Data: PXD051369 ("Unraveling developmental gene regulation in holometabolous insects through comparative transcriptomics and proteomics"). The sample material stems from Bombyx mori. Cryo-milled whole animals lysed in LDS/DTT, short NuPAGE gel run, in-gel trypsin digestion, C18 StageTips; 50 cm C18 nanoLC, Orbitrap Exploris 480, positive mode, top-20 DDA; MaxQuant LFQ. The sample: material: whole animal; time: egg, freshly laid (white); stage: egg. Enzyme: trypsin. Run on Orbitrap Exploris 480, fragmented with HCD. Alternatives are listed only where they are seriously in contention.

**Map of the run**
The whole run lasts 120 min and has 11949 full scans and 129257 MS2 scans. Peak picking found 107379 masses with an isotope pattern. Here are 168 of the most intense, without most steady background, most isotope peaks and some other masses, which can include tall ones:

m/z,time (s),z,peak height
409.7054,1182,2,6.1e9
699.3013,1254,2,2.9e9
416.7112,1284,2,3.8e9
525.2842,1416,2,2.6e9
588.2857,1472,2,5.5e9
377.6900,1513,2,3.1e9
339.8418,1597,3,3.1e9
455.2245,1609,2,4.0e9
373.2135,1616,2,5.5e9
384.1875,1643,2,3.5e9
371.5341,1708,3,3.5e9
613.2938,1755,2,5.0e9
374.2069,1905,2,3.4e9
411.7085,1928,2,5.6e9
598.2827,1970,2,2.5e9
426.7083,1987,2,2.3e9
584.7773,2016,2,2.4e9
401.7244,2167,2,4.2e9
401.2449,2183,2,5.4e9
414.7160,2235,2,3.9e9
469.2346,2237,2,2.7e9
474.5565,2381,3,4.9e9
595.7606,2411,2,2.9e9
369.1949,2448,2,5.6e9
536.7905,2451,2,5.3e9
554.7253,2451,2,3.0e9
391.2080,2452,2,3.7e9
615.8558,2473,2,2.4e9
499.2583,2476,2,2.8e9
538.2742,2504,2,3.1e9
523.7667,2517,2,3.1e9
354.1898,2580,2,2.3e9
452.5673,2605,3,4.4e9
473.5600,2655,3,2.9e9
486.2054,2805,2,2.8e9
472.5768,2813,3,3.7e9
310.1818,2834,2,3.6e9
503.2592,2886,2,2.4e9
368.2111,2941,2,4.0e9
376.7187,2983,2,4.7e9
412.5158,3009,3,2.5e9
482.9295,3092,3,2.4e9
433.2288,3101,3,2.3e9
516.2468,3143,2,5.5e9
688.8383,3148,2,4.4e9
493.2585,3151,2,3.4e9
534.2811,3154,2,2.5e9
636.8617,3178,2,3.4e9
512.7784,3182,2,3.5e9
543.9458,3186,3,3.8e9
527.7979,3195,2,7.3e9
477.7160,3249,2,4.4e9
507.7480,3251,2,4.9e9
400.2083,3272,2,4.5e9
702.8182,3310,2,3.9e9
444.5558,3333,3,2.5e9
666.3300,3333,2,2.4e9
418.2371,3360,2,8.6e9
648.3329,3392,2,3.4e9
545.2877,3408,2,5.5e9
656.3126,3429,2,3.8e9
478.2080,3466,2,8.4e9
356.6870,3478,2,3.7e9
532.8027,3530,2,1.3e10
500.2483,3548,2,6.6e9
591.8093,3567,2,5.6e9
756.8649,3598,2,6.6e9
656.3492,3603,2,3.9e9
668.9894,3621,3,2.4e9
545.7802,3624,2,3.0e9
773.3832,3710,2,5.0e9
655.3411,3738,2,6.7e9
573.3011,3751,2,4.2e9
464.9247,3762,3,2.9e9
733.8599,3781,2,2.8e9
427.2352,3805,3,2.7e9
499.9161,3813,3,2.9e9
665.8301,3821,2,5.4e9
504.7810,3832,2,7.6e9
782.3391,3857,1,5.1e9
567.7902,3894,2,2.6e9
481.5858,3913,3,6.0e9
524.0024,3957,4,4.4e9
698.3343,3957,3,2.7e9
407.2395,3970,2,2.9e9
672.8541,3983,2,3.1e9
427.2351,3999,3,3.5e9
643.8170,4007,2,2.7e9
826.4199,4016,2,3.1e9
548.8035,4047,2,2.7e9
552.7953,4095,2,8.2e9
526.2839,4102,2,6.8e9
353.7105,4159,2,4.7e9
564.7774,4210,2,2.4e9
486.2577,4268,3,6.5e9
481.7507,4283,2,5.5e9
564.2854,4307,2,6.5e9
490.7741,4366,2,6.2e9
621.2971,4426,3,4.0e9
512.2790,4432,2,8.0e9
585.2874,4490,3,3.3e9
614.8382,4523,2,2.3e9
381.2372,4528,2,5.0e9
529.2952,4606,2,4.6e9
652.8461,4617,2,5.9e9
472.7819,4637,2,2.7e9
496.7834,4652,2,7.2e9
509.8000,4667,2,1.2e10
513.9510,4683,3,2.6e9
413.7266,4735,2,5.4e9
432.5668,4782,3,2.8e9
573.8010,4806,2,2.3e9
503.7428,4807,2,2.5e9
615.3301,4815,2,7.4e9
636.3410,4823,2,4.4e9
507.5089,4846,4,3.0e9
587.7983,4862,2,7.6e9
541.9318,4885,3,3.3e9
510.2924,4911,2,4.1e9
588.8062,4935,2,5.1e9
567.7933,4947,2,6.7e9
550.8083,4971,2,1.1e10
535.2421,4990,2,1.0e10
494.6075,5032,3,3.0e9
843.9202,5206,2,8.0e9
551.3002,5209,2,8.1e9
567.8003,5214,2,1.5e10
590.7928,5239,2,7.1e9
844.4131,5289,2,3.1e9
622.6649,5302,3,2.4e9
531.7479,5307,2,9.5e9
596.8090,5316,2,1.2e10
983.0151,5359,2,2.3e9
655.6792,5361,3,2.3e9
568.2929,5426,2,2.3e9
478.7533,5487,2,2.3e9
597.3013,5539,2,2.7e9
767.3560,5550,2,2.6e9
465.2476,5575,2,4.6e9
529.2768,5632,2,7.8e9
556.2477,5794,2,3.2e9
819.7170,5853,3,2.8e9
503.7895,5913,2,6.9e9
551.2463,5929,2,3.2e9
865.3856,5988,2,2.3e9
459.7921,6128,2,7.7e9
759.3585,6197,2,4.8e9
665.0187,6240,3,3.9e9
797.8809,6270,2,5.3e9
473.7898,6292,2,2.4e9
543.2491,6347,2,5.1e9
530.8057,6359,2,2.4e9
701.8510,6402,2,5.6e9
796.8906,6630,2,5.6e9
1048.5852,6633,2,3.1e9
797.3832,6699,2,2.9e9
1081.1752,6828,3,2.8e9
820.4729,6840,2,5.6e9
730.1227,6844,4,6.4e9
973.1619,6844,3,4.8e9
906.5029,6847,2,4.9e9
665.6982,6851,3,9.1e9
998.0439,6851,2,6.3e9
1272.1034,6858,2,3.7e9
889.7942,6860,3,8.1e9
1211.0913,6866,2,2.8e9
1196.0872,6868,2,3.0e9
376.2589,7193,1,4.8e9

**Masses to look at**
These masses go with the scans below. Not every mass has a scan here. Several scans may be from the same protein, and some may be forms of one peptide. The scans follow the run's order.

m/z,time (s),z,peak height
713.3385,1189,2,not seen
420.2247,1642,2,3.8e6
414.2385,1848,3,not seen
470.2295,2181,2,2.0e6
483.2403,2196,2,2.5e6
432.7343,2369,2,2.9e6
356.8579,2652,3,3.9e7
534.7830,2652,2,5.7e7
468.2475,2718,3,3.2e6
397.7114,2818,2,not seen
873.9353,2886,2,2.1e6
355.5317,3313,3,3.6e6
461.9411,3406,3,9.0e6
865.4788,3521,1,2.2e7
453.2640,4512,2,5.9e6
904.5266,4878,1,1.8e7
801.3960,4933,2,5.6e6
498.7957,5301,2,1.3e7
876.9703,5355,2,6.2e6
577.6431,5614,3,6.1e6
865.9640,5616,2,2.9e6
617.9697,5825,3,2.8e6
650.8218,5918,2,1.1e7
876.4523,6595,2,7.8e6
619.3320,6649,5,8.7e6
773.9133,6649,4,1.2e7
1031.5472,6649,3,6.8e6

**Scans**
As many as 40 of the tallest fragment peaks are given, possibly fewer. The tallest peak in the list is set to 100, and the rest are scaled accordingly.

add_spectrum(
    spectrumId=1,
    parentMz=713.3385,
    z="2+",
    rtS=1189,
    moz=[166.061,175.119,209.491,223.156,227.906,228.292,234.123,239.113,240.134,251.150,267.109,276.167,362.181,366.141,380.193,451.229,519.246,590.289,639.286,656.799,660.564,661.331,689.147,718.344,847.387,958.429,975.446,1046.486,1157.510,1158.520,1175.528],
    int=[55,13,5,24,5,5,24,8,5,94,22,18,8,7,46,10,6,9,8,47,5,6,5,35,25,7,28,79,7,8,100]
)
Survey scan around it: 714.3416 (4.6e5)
Annotation:
y1: 175.119
y2: 276.167
y5: 519.246
y6: 590.289
y7: 661.331
y8: 718.344
y9: 847.387
y10: 975.446
y11: 1046.486
y12: 1175.528
y13^2: 656.799
b2: 251.150
b3: 380.193
b4: 451.229
y10-17: 958.429
y12-18: 1157.510
b3-18: 362.181
a2: 223.156
int(HE-28): 239.113
int(HE): 267.109
y12-18 iso1: 1158.520
Top hit: IHEAQEGAAGGETR, probability 99%

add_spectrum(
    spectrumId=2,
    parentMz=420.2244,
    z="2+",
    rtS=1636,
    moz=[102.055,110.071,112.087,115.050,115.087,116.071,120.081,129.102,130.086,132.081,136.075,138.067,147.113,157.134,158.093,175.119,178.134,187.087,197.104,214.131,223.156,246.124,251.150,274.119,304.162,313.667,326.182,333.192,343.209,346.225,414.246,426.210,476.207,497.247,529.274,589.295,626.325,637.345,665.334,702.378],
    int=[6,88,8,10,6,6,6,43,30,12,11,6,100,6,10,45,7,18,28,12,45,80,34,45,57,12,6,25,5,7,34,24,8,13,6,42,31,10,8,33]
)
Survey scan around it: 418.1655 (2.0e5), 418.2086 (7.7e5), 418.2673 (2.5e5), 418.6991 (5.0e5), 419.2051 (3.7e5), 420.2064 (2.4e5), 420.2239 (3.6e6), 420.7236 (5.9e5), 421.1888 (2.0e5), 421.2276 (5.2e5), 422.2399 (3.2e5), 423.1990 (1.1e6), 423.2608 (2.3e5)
Annotation:
y1: 175.119
y2: 304.162
y4: 476.207
y5: 589.295
y6: 702.378
b2: 251.150
y1-17: 158.093
b3-18: 346.225
a2: 223.156
imm. E: 102.055
imm. H: 110.071
imm. R-17: 112.087
Top hit: HLIGDER, probability 99%

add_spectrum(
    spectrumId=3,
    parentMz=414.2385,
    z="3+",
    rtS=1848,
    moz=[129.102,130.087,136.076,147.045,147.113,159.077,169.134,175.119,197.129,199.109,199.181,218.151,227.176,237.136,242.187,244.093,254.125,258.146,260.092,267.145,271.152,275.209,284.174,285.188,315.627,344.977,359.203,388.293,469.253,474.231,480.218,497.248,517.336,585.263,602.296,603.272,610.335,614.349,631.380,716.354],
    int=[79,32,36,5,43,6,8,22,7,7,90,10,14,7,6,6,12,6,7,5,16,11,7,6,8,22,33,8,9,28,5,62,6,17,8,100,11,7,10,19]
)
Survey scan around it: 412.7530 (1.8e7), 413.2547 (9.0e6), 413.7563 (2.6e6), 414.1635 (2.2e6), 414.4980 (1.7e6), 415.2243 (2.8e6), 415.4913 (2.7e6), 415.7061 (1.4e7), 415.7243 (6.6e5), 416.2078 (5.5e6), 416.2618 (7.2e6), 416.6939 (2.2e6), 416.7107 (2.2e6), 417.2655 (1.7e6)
Annotation:
y1: 147.113
y2: 275.209
y3: 388.293
y4: 517.336
y5: 631.380
b2: 271.152
b4: 497.248
b5: 610.335
y1-18: 129.102
y1-17: 130.087
y5-17: 614.349
b2-17: 254.125
b4-17: 480.218
a4: 469.253
Top hit: NRPEINELKK, probability 99%

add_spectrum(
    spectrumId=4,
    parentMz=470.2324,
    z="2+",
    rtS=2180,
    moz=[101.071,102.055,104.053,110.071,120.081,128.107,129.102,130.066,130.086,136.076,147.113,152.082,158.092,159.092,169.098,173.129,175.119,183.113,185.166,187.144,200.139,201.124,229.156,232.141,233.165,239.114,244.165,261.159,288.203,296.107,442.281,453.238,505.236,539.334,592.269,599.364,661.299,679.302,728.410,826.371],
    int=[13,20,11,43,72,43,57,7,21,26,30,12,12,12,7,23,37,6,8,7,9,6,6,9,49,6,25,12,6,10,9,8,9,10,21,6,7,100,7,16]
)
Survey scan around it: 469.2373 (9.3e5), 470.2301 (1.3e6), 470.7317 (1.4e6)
Annotation:
y1: 175.119
y5: 505.236
y6: 592.269
y7: 679.302
y8: 826.371
b2: 261.159
y1-17: 158.092
a2: 233.165
imm. F: 120.081
Top hit: LFSSGTGDR, probability 90%

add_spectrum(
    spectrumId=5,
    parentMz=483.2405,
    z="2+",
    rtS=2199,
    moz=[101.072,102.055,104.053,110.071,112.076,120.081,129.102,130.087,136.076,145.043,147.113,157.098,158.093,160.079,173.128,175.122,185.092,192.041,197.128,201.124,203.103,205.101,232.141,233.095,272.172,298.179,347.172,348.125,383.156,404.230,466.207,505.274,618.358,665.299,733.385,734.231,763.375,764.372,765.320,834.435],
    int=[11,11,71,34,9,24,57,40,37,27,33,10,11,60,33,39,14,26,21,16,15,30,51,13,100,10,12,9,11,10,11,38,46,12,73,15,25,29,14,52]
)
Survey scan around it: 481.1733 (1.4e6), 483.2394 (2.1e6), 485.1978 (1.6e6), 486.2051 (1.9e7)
Annotation:
y1: 175.122
y3: 404.230
y4: 505.274
y5: 618.358
y6: 733.385
y7: 834.435
b2: 233.095
b3: 348.125
y1-17: 158.093
a2: 205.101
imm. Q: 101.072
imm. M: 104.053
Top hit: MTDLTQTR, probability 99%

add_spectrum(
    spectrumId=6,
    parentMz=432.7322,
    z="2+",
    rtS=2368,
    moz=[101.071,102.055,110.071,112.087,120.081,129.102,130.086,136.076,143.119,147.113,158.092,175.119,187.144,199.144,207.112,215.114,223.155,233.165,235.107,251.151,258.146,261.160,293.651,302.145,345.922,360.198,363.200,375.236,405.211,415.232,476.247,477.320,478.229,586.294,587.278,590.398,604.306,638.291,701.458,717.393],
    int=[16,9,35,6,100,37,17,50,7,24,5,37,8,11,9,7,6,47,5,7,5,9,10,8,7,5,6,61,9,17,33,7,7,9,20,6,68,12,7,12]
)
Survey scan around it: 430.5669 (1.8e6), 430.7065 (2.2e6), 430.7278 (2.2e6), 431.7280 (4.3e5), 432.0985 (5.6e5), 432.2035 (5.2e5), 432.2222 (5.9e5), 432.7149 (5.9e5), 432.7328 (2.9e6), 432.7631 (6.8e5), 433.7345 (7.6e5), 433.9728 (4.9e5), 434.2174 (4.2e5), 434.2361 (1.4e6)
Annotation:
y1: 175.119
y3: 405.211
y4: 476.247
y5: 604.306
y6: 717.393
b2: 261.160
y1-17: 158.092
y5-18: 586.294
y5-17: 587.278
y5-18^2: 293.651
a2: 233.165
imm. Q: 101.071
imm. E: 102.055
imm. R-17: 112.087
imm. F: 120.081
Top hit: FLQATER, probability 99%

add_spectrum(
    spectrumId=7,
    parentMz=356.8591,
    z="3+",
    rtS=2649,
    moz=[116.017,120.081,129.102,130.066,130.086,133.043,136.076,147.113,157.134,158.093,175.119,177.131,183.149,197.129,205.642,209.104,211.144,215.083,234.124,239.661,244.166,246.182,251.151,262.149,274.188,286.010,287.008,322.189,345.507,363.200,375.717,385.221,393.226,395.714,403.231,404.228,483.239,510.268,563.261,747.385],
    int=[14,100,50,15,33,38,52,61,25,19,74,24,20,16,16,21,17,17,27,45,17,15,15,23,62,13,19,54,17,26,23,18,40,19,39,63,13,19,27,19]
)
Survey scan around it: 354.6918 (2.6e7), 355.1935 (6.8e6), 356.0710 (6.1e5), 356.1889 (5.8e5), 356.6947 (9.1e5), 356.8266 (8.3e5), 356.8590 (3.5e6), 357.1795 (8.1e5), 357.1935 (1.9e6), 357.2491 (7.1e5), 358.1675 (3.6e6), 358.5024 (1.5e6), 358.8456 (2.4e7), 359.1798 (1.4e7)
Annotation:
y1: 175.119
y2: 274.188
y3: 403.231
y4: 563.261
y6: 747.385
b3: 322.189
b4: 393.226
y1-17: 158.093
y3-18: 385.221
a2: 157.134
imm. C(cam): 133.043
Top hit: ALHALC[Carbamidomethyl]EVR, probability 99%

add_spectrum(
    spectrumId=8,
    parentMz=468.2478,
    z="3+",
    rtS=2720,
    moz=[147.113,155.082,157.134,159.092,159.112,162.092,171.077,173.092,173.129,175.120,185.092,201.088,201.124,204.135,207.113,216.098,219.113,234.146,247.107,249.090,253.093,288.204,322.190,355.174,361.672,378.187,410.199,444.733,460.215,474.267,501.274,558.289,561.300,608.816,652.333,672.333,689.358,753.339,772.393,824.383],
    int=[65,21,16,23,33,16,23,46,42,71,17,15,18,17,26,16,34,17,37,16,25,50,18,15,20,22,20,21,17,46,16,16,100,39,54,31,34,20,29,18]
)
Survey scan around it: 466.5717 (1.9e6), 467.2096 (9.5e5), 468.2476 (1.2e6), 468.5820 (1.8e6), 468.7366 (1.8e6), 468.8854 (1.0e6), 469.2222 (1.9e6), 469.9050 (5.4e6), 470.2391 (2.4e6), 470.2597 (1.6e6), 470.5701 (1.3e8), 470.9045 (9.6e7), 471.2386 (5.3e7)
Annotation:
y1: 175.120
y7^2: 444.733
y8^2: 501.274
y9^2: 558.289
y10^2: 608.816
y11^2: 652.333
a2: 159.112
Top hit: VSTNIEEGELRR, probability 99%

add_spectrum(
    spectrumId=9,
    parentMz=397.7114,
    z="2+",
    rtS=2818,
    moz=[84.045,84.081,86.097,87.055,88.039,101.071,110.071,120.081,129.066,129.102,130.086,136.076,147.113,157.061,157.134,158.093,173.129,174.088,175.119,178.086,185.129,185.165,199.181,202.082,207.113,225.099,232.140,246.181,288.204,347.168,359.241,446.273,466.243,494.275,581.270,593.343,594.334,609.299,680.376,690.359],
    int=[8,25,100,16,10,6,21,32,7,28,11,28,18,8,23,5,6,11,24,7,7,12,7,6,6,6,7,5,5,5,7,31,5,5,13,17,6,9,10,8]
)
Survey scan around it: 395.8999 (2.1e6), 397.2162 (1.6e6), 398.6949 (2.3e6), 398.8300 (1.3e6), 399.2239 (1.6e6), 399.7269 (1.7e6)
Annotation:
y1: 175.119
y2: 288.204
y3: 359.241
y4: 446.273
y5: 593.343
y6: 680.376
b2: 202.082
y1-17: 158.093
a1: 87.055
a2: 174.088
int(AL-28): 157.134
int(AL): 185.129
imm. L/I: 86.097
imm. F: 120.081
Top hit: NSFSALR, probability 99%

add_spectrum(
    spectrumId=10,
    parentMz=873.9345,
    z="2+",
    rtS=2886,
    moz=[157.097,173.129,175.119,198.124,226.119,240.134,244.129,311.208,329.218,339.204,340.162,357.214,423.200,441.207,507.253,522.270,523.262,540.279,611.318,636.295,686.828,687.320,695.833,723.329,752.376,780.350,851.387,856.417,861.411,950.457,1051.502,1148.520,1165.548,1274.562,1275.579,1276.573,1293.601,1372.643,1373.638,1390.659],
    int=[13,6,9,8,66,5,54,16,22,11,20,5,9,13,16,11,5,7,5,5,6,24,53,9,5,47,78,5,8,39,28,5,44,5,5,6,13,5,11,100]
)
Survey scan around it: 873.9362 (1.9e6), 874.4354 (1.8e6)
Annotation:
y1: 175.119
y5: 507.253
y6: 636.295
y7: 723.329
y8: 780.350
y9: 851.387
y10: 950.457
y11: 1051.502
y12: 1165.548
y13: 1293.601
y14: 1390.659
y14^2: 695.833
y15^2: 752.376
b2: 157.097
b3: 244.129
b4: 357.214
y12-17: 1148.520
y13-17: 1276.573
y14-18: 1372.643
y14-17: 1373.638
y14-18^2: 686.828
y14-17^2: 687.320
b3-18: 226.119
b4-18: 339.204
a4: 329.218
int(PQN): 340.162
int(PQNT): 441.207
int(PQNTV): 540.279
int(PQNTVA): 611.318
Top hit: VGSLPQNTVAGSEGSSTR, probability 99%

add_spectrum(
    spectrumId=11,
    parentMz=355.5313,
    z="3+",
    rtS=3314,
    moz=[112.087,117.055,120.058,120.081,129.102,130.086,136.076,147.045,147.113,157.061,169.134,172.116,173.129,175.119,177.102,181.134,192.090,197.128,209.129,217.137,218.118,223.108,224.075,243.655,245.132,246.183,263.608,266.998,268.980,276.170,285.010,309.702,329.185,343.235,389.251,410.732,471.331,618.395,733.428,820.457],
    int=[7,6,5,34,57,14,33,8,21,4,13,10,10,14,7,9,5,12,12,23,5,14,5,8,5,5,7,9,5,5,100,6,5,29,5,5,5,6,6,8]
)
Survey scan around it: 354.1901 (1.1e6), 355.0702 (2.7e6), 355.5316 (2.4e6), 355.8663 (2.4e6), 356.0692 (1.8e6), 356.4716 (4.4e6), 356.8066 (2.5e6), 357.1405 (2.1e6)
Annotation:
y1: 147.113
y2: 246.183
y3: 343.235
y4: 471.331
y5: 618.395
y5^2: 309.702
y6: 733.428
y7: 820.457
y7^2: 410.732
b2: 245.132
y1-18: 129.102
y1-17: 130.086
a2: 217.137
imm. F: 120.081
Top hit: MLSDFKPVK, probability 99%

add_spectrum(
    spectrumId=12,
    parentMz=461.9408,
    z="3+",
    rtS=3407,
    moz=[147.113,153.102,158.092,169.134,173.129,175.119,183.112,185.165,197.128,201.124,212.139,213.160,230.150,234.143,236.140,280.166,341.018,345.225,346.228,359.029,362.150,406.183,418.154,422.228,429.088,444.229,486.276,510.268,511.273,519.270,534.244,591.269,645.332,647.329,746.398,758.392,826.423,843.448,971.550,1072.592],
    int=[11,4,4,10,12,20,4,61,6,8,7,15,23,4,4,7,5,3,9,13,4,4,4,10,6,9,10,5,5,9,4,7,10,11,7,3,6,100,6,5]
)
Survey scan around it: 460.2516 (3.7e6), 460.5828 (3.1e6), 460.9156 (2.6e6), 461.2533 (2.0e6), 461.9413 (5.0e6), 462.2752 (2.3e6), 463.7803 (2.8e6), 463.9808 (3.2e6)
Annotation:
y1: 175.119
y4: 519.270
y5: 647.329
y6: 746.398
y7: 843.448
y7^2: 422.228
y8: 971.550
y8^2: 486.276
y9: 1072.592
b2: 213.160
y1-17: 158.092
y7-17: 826.423
a2: 185.165
int(PV-28): 169.134
int(VT-28): 173.129
int(VT-18): 183.112
int(PV): 197.128
int(VT): 201.124
int(TK-18): 212.139
int(TK): 230.150
Top hit: VIVTKPVQGTWR, probability 99%

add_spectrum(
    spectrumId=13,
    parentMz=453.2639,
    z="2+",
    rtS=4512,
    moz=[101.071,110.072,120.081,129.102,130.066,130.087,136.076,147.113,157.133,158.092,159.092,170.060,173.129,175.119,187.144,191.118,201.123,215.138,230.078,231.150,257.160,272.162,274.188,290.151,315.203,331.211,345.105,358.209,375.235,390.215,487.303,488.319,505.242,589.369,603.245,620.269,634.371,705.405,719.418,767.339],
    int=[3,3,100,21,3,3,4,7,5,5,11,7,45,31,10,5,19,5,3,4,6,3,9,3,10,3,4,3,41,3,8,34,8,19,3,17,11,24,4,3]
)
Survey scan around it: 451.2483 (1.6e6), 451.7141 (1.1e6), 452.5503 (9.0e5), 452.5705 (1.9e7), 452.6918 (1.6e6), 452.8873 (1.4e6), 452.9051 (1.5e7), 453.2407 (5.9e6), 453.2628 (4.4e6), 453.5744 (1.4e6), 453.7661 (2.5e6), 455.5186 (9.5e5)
Annotation:
y1: 175.119
y4: 487.303
y5: 634.371
y6: 705.405
b2: 201.123
b3: 272.162
y1-17: 158.092
a2: 173.129
int(AFA): 290.151
imm. Q: 101.071
imm. F: 120.081
Top hit: SLAFALQR, probability 95%
Likely also present: KFNDDFTLTVR/3 at m/z 452.57, with y2 274.188, y3 375.235, b3 390.215, y4 488.319, b4 505.242, y5 589.369, b5 620.269, b6 767.339

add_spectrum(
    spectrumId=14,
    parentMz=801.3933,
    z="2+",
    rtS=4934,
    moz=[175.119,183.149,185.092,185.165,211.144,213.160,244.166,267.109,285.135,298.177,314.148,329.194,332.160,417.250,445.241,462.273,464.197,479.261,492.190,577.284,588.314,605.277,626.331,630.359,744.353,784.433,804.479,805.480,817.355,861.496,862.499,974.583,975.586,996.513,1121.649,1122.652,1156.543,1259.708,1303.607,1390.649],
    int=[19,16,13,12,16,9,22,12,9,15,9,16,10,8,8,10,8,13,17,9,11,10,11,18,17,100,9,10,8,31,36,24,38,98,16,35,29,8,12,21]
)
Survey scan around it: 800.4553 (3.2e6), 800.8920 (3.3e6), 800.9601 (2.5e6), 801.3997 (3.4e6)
Annotation:
y1: 175.119
y3: 329.194
y6: 588.314
y8: 784.433
y10: 996.513
y11: 1156.543
y12: 1303.607
y13: 1390.649
y14^2: 744.353
b2: 211.144
b3: 298.177
b4: 445.241
b5: 605.277
b7: 817.355
a2: 183.149
a4: 417.250
a5: 577.284
int(PS): 185.092
int(PSF-18): 314.148
int(PSF): 332.160
int(PSFC[Carbamidomethyl]): 492.190
Top hit: LPSFC[Carbamidomethyl]PDPVTSAPGR with an M+1 precursor, probability 99%

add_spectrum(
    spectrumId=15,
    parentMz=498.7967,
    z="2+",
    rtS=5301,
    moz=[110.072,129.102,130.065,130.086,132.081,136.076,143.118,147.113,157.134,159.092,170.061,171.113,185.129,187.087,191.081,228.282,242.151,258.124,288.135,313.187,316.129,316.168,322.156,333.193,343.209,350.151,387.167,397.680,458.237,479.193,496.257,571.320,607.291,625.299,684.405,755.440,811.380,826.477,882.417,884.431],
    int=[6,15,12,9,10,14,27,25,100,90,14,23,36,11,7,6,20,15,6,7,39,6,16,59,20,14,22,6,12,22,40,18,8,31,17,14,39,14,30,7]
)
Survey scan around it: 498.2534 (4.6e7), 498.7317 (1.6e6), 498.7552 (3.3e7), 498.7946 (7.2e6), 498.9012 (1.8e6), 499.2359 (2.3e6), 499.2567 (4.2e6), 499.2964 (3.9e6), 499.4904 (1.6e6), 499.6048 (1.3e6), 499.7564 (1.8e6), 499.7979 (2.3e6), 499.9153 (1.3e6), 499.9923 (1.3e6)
Annotation:
y3: 343.209
y4: 458.237
y5: 571.320
y6: 684.405
y7: 755.440
y8: 826.477
b2: 171.113
b3: 242.151
b4: 313.187
a2: 143.118
Top hit: GLAALLDAPR, probability 99%

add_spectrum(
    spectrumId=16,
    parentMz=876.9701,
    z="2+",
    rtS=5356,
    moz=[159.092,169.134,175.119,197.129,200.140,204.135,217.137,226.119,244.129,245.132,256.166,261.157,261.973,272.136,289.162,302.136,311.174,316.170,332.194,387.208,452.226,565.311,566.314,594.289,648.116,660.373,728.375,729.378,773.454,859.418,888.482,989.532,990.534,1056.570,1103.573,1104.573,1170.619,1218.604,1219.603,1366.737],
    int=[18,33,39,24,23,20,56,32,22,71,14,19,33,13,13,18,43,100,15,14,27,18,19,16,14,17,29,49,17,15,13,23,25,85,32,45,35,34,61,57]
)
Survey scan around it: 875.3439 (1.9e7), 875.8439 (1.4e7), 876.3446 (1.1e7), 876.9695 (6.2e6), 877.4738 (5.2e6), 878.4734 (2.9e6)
Annotation:
y2: 204.135
y3: 332.194
y6: 660.373
y7: 773.454
y8: 888.482
y10: 1056.570
y11: 1170.619
y13: 1366.737
b2: 245.132
b3: 316.170
b4: 387.208
a2: 217.137
int(PV-28): 169.134
int(PV): 197.129
int(LAA): 256.166
int(PVN): 311.174
int(PVNPAD): 594.289
Top hit: MLAAPVNPADINTIQGK, probability 99%

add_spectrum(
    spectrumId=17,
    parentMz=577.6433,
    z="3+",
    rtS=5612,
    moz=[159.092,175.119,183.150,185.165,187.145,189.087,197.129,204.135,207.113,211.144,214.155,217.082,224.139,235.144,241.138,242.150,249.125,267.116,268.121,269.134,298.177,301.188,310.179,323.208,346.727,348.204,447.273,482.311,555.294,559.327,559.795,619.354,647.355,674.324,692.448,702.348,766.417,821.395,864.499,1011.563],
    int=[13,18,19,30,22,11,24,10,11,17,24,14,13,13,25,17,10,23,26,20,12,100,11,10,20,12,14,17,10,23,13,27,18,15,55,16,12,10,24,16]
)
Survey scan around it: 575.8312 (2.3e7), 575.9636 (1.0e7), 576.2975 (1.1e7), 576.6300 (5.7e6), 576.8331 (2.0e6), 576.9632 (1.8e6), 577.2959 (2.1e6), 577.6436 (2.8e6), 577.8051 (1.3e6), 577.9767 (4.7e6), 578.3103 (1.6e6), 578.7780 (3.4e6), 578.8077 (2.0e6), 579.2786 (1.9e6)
Annotation:
y4: 482.311
y6: 692.448
y6^2: 346.727
y8: 864.499
y9: 1011.563
b2: 242.150
b2-18: 224.139
b3-18: 323.208
b6-18: 702.348
a2: 214.155
int(PLH): 348.204
int(PLHV): 447.273
Top hit: QLVYSEFGDPLHVVK, probability 90%

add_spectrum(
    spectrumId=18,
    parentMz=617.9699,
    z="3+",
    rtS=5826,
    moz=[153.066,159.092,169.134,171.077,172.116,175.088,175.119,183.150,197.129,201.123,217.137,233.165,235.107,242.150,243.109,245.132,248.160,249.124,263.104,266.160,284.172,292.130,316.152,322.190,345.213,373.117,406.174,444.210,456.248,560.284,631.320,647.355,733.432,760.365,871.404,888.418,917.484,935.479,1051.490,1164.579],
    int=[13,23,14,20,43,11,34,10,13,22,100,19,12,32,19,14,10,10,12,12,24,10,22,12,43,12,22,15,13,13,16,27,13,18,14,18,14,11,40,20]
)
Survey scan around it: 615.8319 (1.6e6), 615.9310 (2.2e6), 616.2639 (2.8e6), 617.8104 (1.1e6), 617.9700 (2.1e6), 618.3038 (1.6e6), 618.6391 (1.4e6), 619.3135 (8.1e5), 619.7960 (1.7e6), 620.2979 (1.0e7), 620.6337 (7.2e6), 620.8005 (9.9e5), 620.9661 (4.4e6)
Annotation:
y2: 284.172
y5: 631.320
y6: 760.365
y7: 888.418
y8: 1051.490
y9: 1164.579
b2: 245.132
b5: 560.284
y2-18: 266.160
y7-17: 871.404
a2: 217.137
int(LSD): 316.152
int(SDLQ): 444.210
Top hit: MLSDLQIYQEAFEHK, probability 99%

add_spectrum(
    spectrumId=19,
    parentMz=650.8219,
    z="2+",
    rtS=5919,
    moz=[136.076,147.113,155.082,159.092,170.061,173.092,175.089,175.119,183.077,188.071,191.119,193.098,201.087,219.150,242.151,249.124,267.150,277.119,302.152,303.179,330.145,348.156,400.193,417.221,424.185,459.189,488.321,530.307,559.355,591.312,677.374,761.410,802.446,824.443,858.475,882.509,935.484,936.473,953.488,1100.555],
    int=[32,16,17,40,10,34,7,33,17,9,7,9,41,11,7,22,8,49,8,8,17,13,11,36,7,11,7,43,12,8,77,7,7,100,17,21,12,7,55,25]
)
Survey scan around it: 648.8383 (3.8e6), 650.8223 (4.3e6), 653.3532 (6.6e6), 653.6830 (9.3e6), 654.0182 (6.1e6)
Annotation:
y1: 175.119
y2: 303.179
y3: 417.221
y4: 530.307
y5: 677.374
y6: 824.443
y7: 953.488
y8: 1100.555
b2: 201.087
b3: 348.156
y3-17: 400.193
y7-18: 935.484
b2-18: 183.077
b3-18: 330.145
b4-18: 459.189
a2: 173.092
int(FE-28): 249.124
int(FE): 277.119
int(FEF): 424.185
Top hit: EAFEFFINQR, probability 99%

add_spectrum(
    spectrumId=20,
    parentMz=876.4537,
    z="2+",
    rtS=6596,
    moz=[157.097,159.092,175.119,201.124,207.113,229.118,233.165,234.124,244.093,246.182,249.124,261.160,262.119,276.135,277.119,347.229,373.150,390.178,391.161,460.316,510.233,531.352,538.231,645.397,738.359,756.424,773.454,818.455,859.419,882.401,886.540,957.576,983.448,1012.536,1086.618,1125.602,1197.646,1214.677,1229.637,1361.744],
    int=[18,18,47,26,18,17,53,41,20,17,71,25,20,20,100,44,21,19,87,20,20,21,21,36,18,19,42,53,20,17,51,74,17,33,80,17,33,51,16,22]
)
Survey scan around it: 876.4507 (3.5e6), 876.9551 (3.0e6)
Annotation:
y2: 246.182
y3: 347.229
y4: 460.316
y5: 531.352
y6: 645.397
y7: 773.454
y8: 886.540
y9: 957.576
y10: 1086.618
y11: 1214.677
y12: 1361.744
b2: 277.119
b3: 391.161
b4: 538.231
y7-17: 756.424
y11-17: 1197.646
b3-18: 373.150
a2: 249.124
a4: 510.233
int(TV): 201.124
int(NF-28): 234.124
int(EN): 244.093
int(NF): 262.119
int(FQ): 276.135
int(NFQ): 390.178
Top hit: FENFQEALQNALTVK, probability 99%

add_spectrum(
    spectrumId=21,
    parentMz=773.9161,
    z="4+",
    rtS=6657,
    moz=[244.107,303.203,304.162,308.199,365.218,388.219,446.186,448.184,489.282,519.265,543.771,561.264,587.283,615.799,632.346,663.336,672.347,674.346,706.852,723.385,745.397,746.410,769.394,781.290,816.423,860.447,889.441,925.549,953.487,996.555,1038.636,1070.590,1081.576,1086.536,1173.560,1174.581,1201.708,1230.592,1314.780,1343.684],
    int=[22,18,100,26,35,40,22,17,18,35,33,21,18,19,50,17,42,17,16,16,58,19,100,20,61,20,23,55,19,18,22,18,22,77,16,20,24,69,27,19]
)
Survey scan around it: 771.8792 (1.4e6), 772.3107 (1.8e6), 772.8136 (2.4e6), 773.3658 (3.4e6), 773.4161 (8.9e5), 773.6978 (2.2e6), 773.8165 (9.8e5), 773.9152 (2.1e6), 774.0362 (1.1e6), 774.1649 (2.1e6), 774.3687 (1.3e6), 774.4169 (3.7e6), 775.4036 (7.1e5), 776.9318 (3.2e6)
Annotation:
y2: 304.162
y5: 561.264
y6: 674.346
y7: 745.397
y8: 816.423
y9: 953.487
y12^2: 663.336
y13^2: 706.852
y16^2: 889.441
b8: 925.549
b9: 1038.636
b10: 1201.708
b11: 1314.780
b17^2: 996.555
Top hit: RLLSQLVDIYLHLDSPQFHAALAADER with an M+1 precursor, probability 99%

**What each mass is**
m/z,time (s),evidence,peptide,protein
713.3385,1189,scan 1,IHEAQEGAAGGETR,Ubiquitin conjugation factor E4 B (A0A8R2ALX6)
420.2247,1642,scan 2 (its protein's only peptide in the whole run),HLIGDER,Carboxylic ester hydrolase (A0A8R2ATU9) (rests on one peptide)
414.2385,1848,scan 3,NRPEINELKK,"Enoyl-[acyl-carrier-protein] reductase, mitochondrial (A0A8R2GAA2)"
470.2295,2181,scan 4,LFSSGTGDR,Ubiquitin conjugation factor E4 B (A0A8R2ALX6)
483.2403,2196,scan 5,MTDLTQTR,Ubiquitin conjugation factor E4 B (A0A8R2ALX6)
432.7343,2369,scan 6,FLQATER,Cullin-4A (A0A8R2QRS2)
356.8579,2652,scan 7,ALHALC[Carbamidomethyl]EVR,Ubiquitin conjugation factor E4 B (A0A8R2ALX6)
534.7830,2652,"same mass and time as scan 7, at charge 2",ALHALC[Carbamidomethyl]EVR,Ubiquitin conjugation factor E4 B (A0A8R2ALX6)
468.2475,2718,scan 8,VSTNIEEGELRR,Cullin-4A (A0A8R2QRS2)
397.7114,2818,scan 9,NSFSALR,Ubiquitin conjugation factor E4 B (A0A8R2ALX6)
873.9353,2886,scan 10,VGSLPQNTVAGSEGSSTR,Ubiquitin conjugation factor E4 B (A0A8R2ALX6)
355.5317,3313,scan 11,MLSDFKPVK,"Enoyl-[acyl-carrier-protein] reductase, mitochondrial (A0A8R2GAA2)"
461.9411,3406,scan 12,VIVTKPVQGTWR,"Enoyl-[acyl-carrier-protein] reductase, mitochondrial (A0A8R2GAA2)"
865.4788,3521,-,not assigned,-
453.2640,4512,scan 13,SLAFALQR,Ubiquitin conjugation factor E4 B (A0A8R2ALX6)
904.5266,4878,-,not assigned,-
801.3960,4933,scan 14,LPSFC[Carbamidomethyl]PDPVTSAPGR with an M+1 precursor,Ubiquitin conjugation factor E4 B (A0A8R2ALX6)
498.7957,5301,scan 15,GLAALLDAPR,Cullin-4A (A0A8R2QRS2)
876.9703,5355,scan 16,MLAAPVNPADINTIQGK,"Enoyl-[acyl-carrier-protein] reductase, mitochondrial (A0A8R2GAA2)"
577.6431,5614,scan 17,QLVYSEFGDPLHVVK,"Enoyl-[acyl-carrier-protein] reductase, mitochondrial (A0A8R2GAA2)"
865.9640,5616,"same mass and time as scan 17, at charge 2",QLVYSEFGDPLHVVK,"Enoyl-[acyl-carrier-protein] reductase, mitochondrial (A0A8R2GAA2)"
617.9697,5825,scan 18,MLSDLQIYQEAFEHK,Cullin-4A (A0A8R2QRS2)
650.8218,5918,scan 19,EAFEFFINQR,Cullin-4A (A0A8R2QRS2)
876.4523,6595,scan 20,FENFQEALQNALTVK,"Enoyl-[acyl-carrier-protein] reductase, mitochondrial (A0A8R2GAA2)"
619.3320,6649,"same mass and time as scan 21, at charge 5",RLLSQLVDIYLHLDSPQFHAALAADER with an M+1 precursor,Ubiquitin conjugation factor E4 B (A0A8R2ALX6)
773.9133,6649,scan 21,RLLSQLVDIYLHLDSPQFHAALAADER with an M+1 precursor,Ubiquitin conjugation factor E4 B (A0A8R2ALX6)
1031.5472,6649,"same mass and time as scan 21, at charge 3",RLLSQLVDIYLHLDSPQFHAALAADER with an M+1 precursor,Ubiquitin conjugation factor E4 B (A0A8R2ALX6)

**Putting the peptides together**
- Scans 1, 4, 5, 7, 9, 10, 13, 14 and 21: 9 peptides of Ubiquitin conjugation factor E4 B (A0A8R2ALX6). These scans cover residues 118-125, 146-163, 483-491, 508-522, 550-566, 737-743, 977-990 and 1068-1094 of its 1218 residues.
- Scans 3, 11, 12, 16, 17 and 20: 6 peptides of Enoyl-[acyl-carrier-protein] reductase, mitochondrial (A0A8R2GAA2). These scans cover residues 35-49, 67-83, 118-129, 164-172, 207-216 and 339-353 of its 639 residues.
- Scans 6, 8, 15, 18 and 19: 5 peptides of Cullin-4A (A0A8R2QRS2). These scans cover residues 251-272, 337-346, 423-432 and 649-660 of its 793 residues.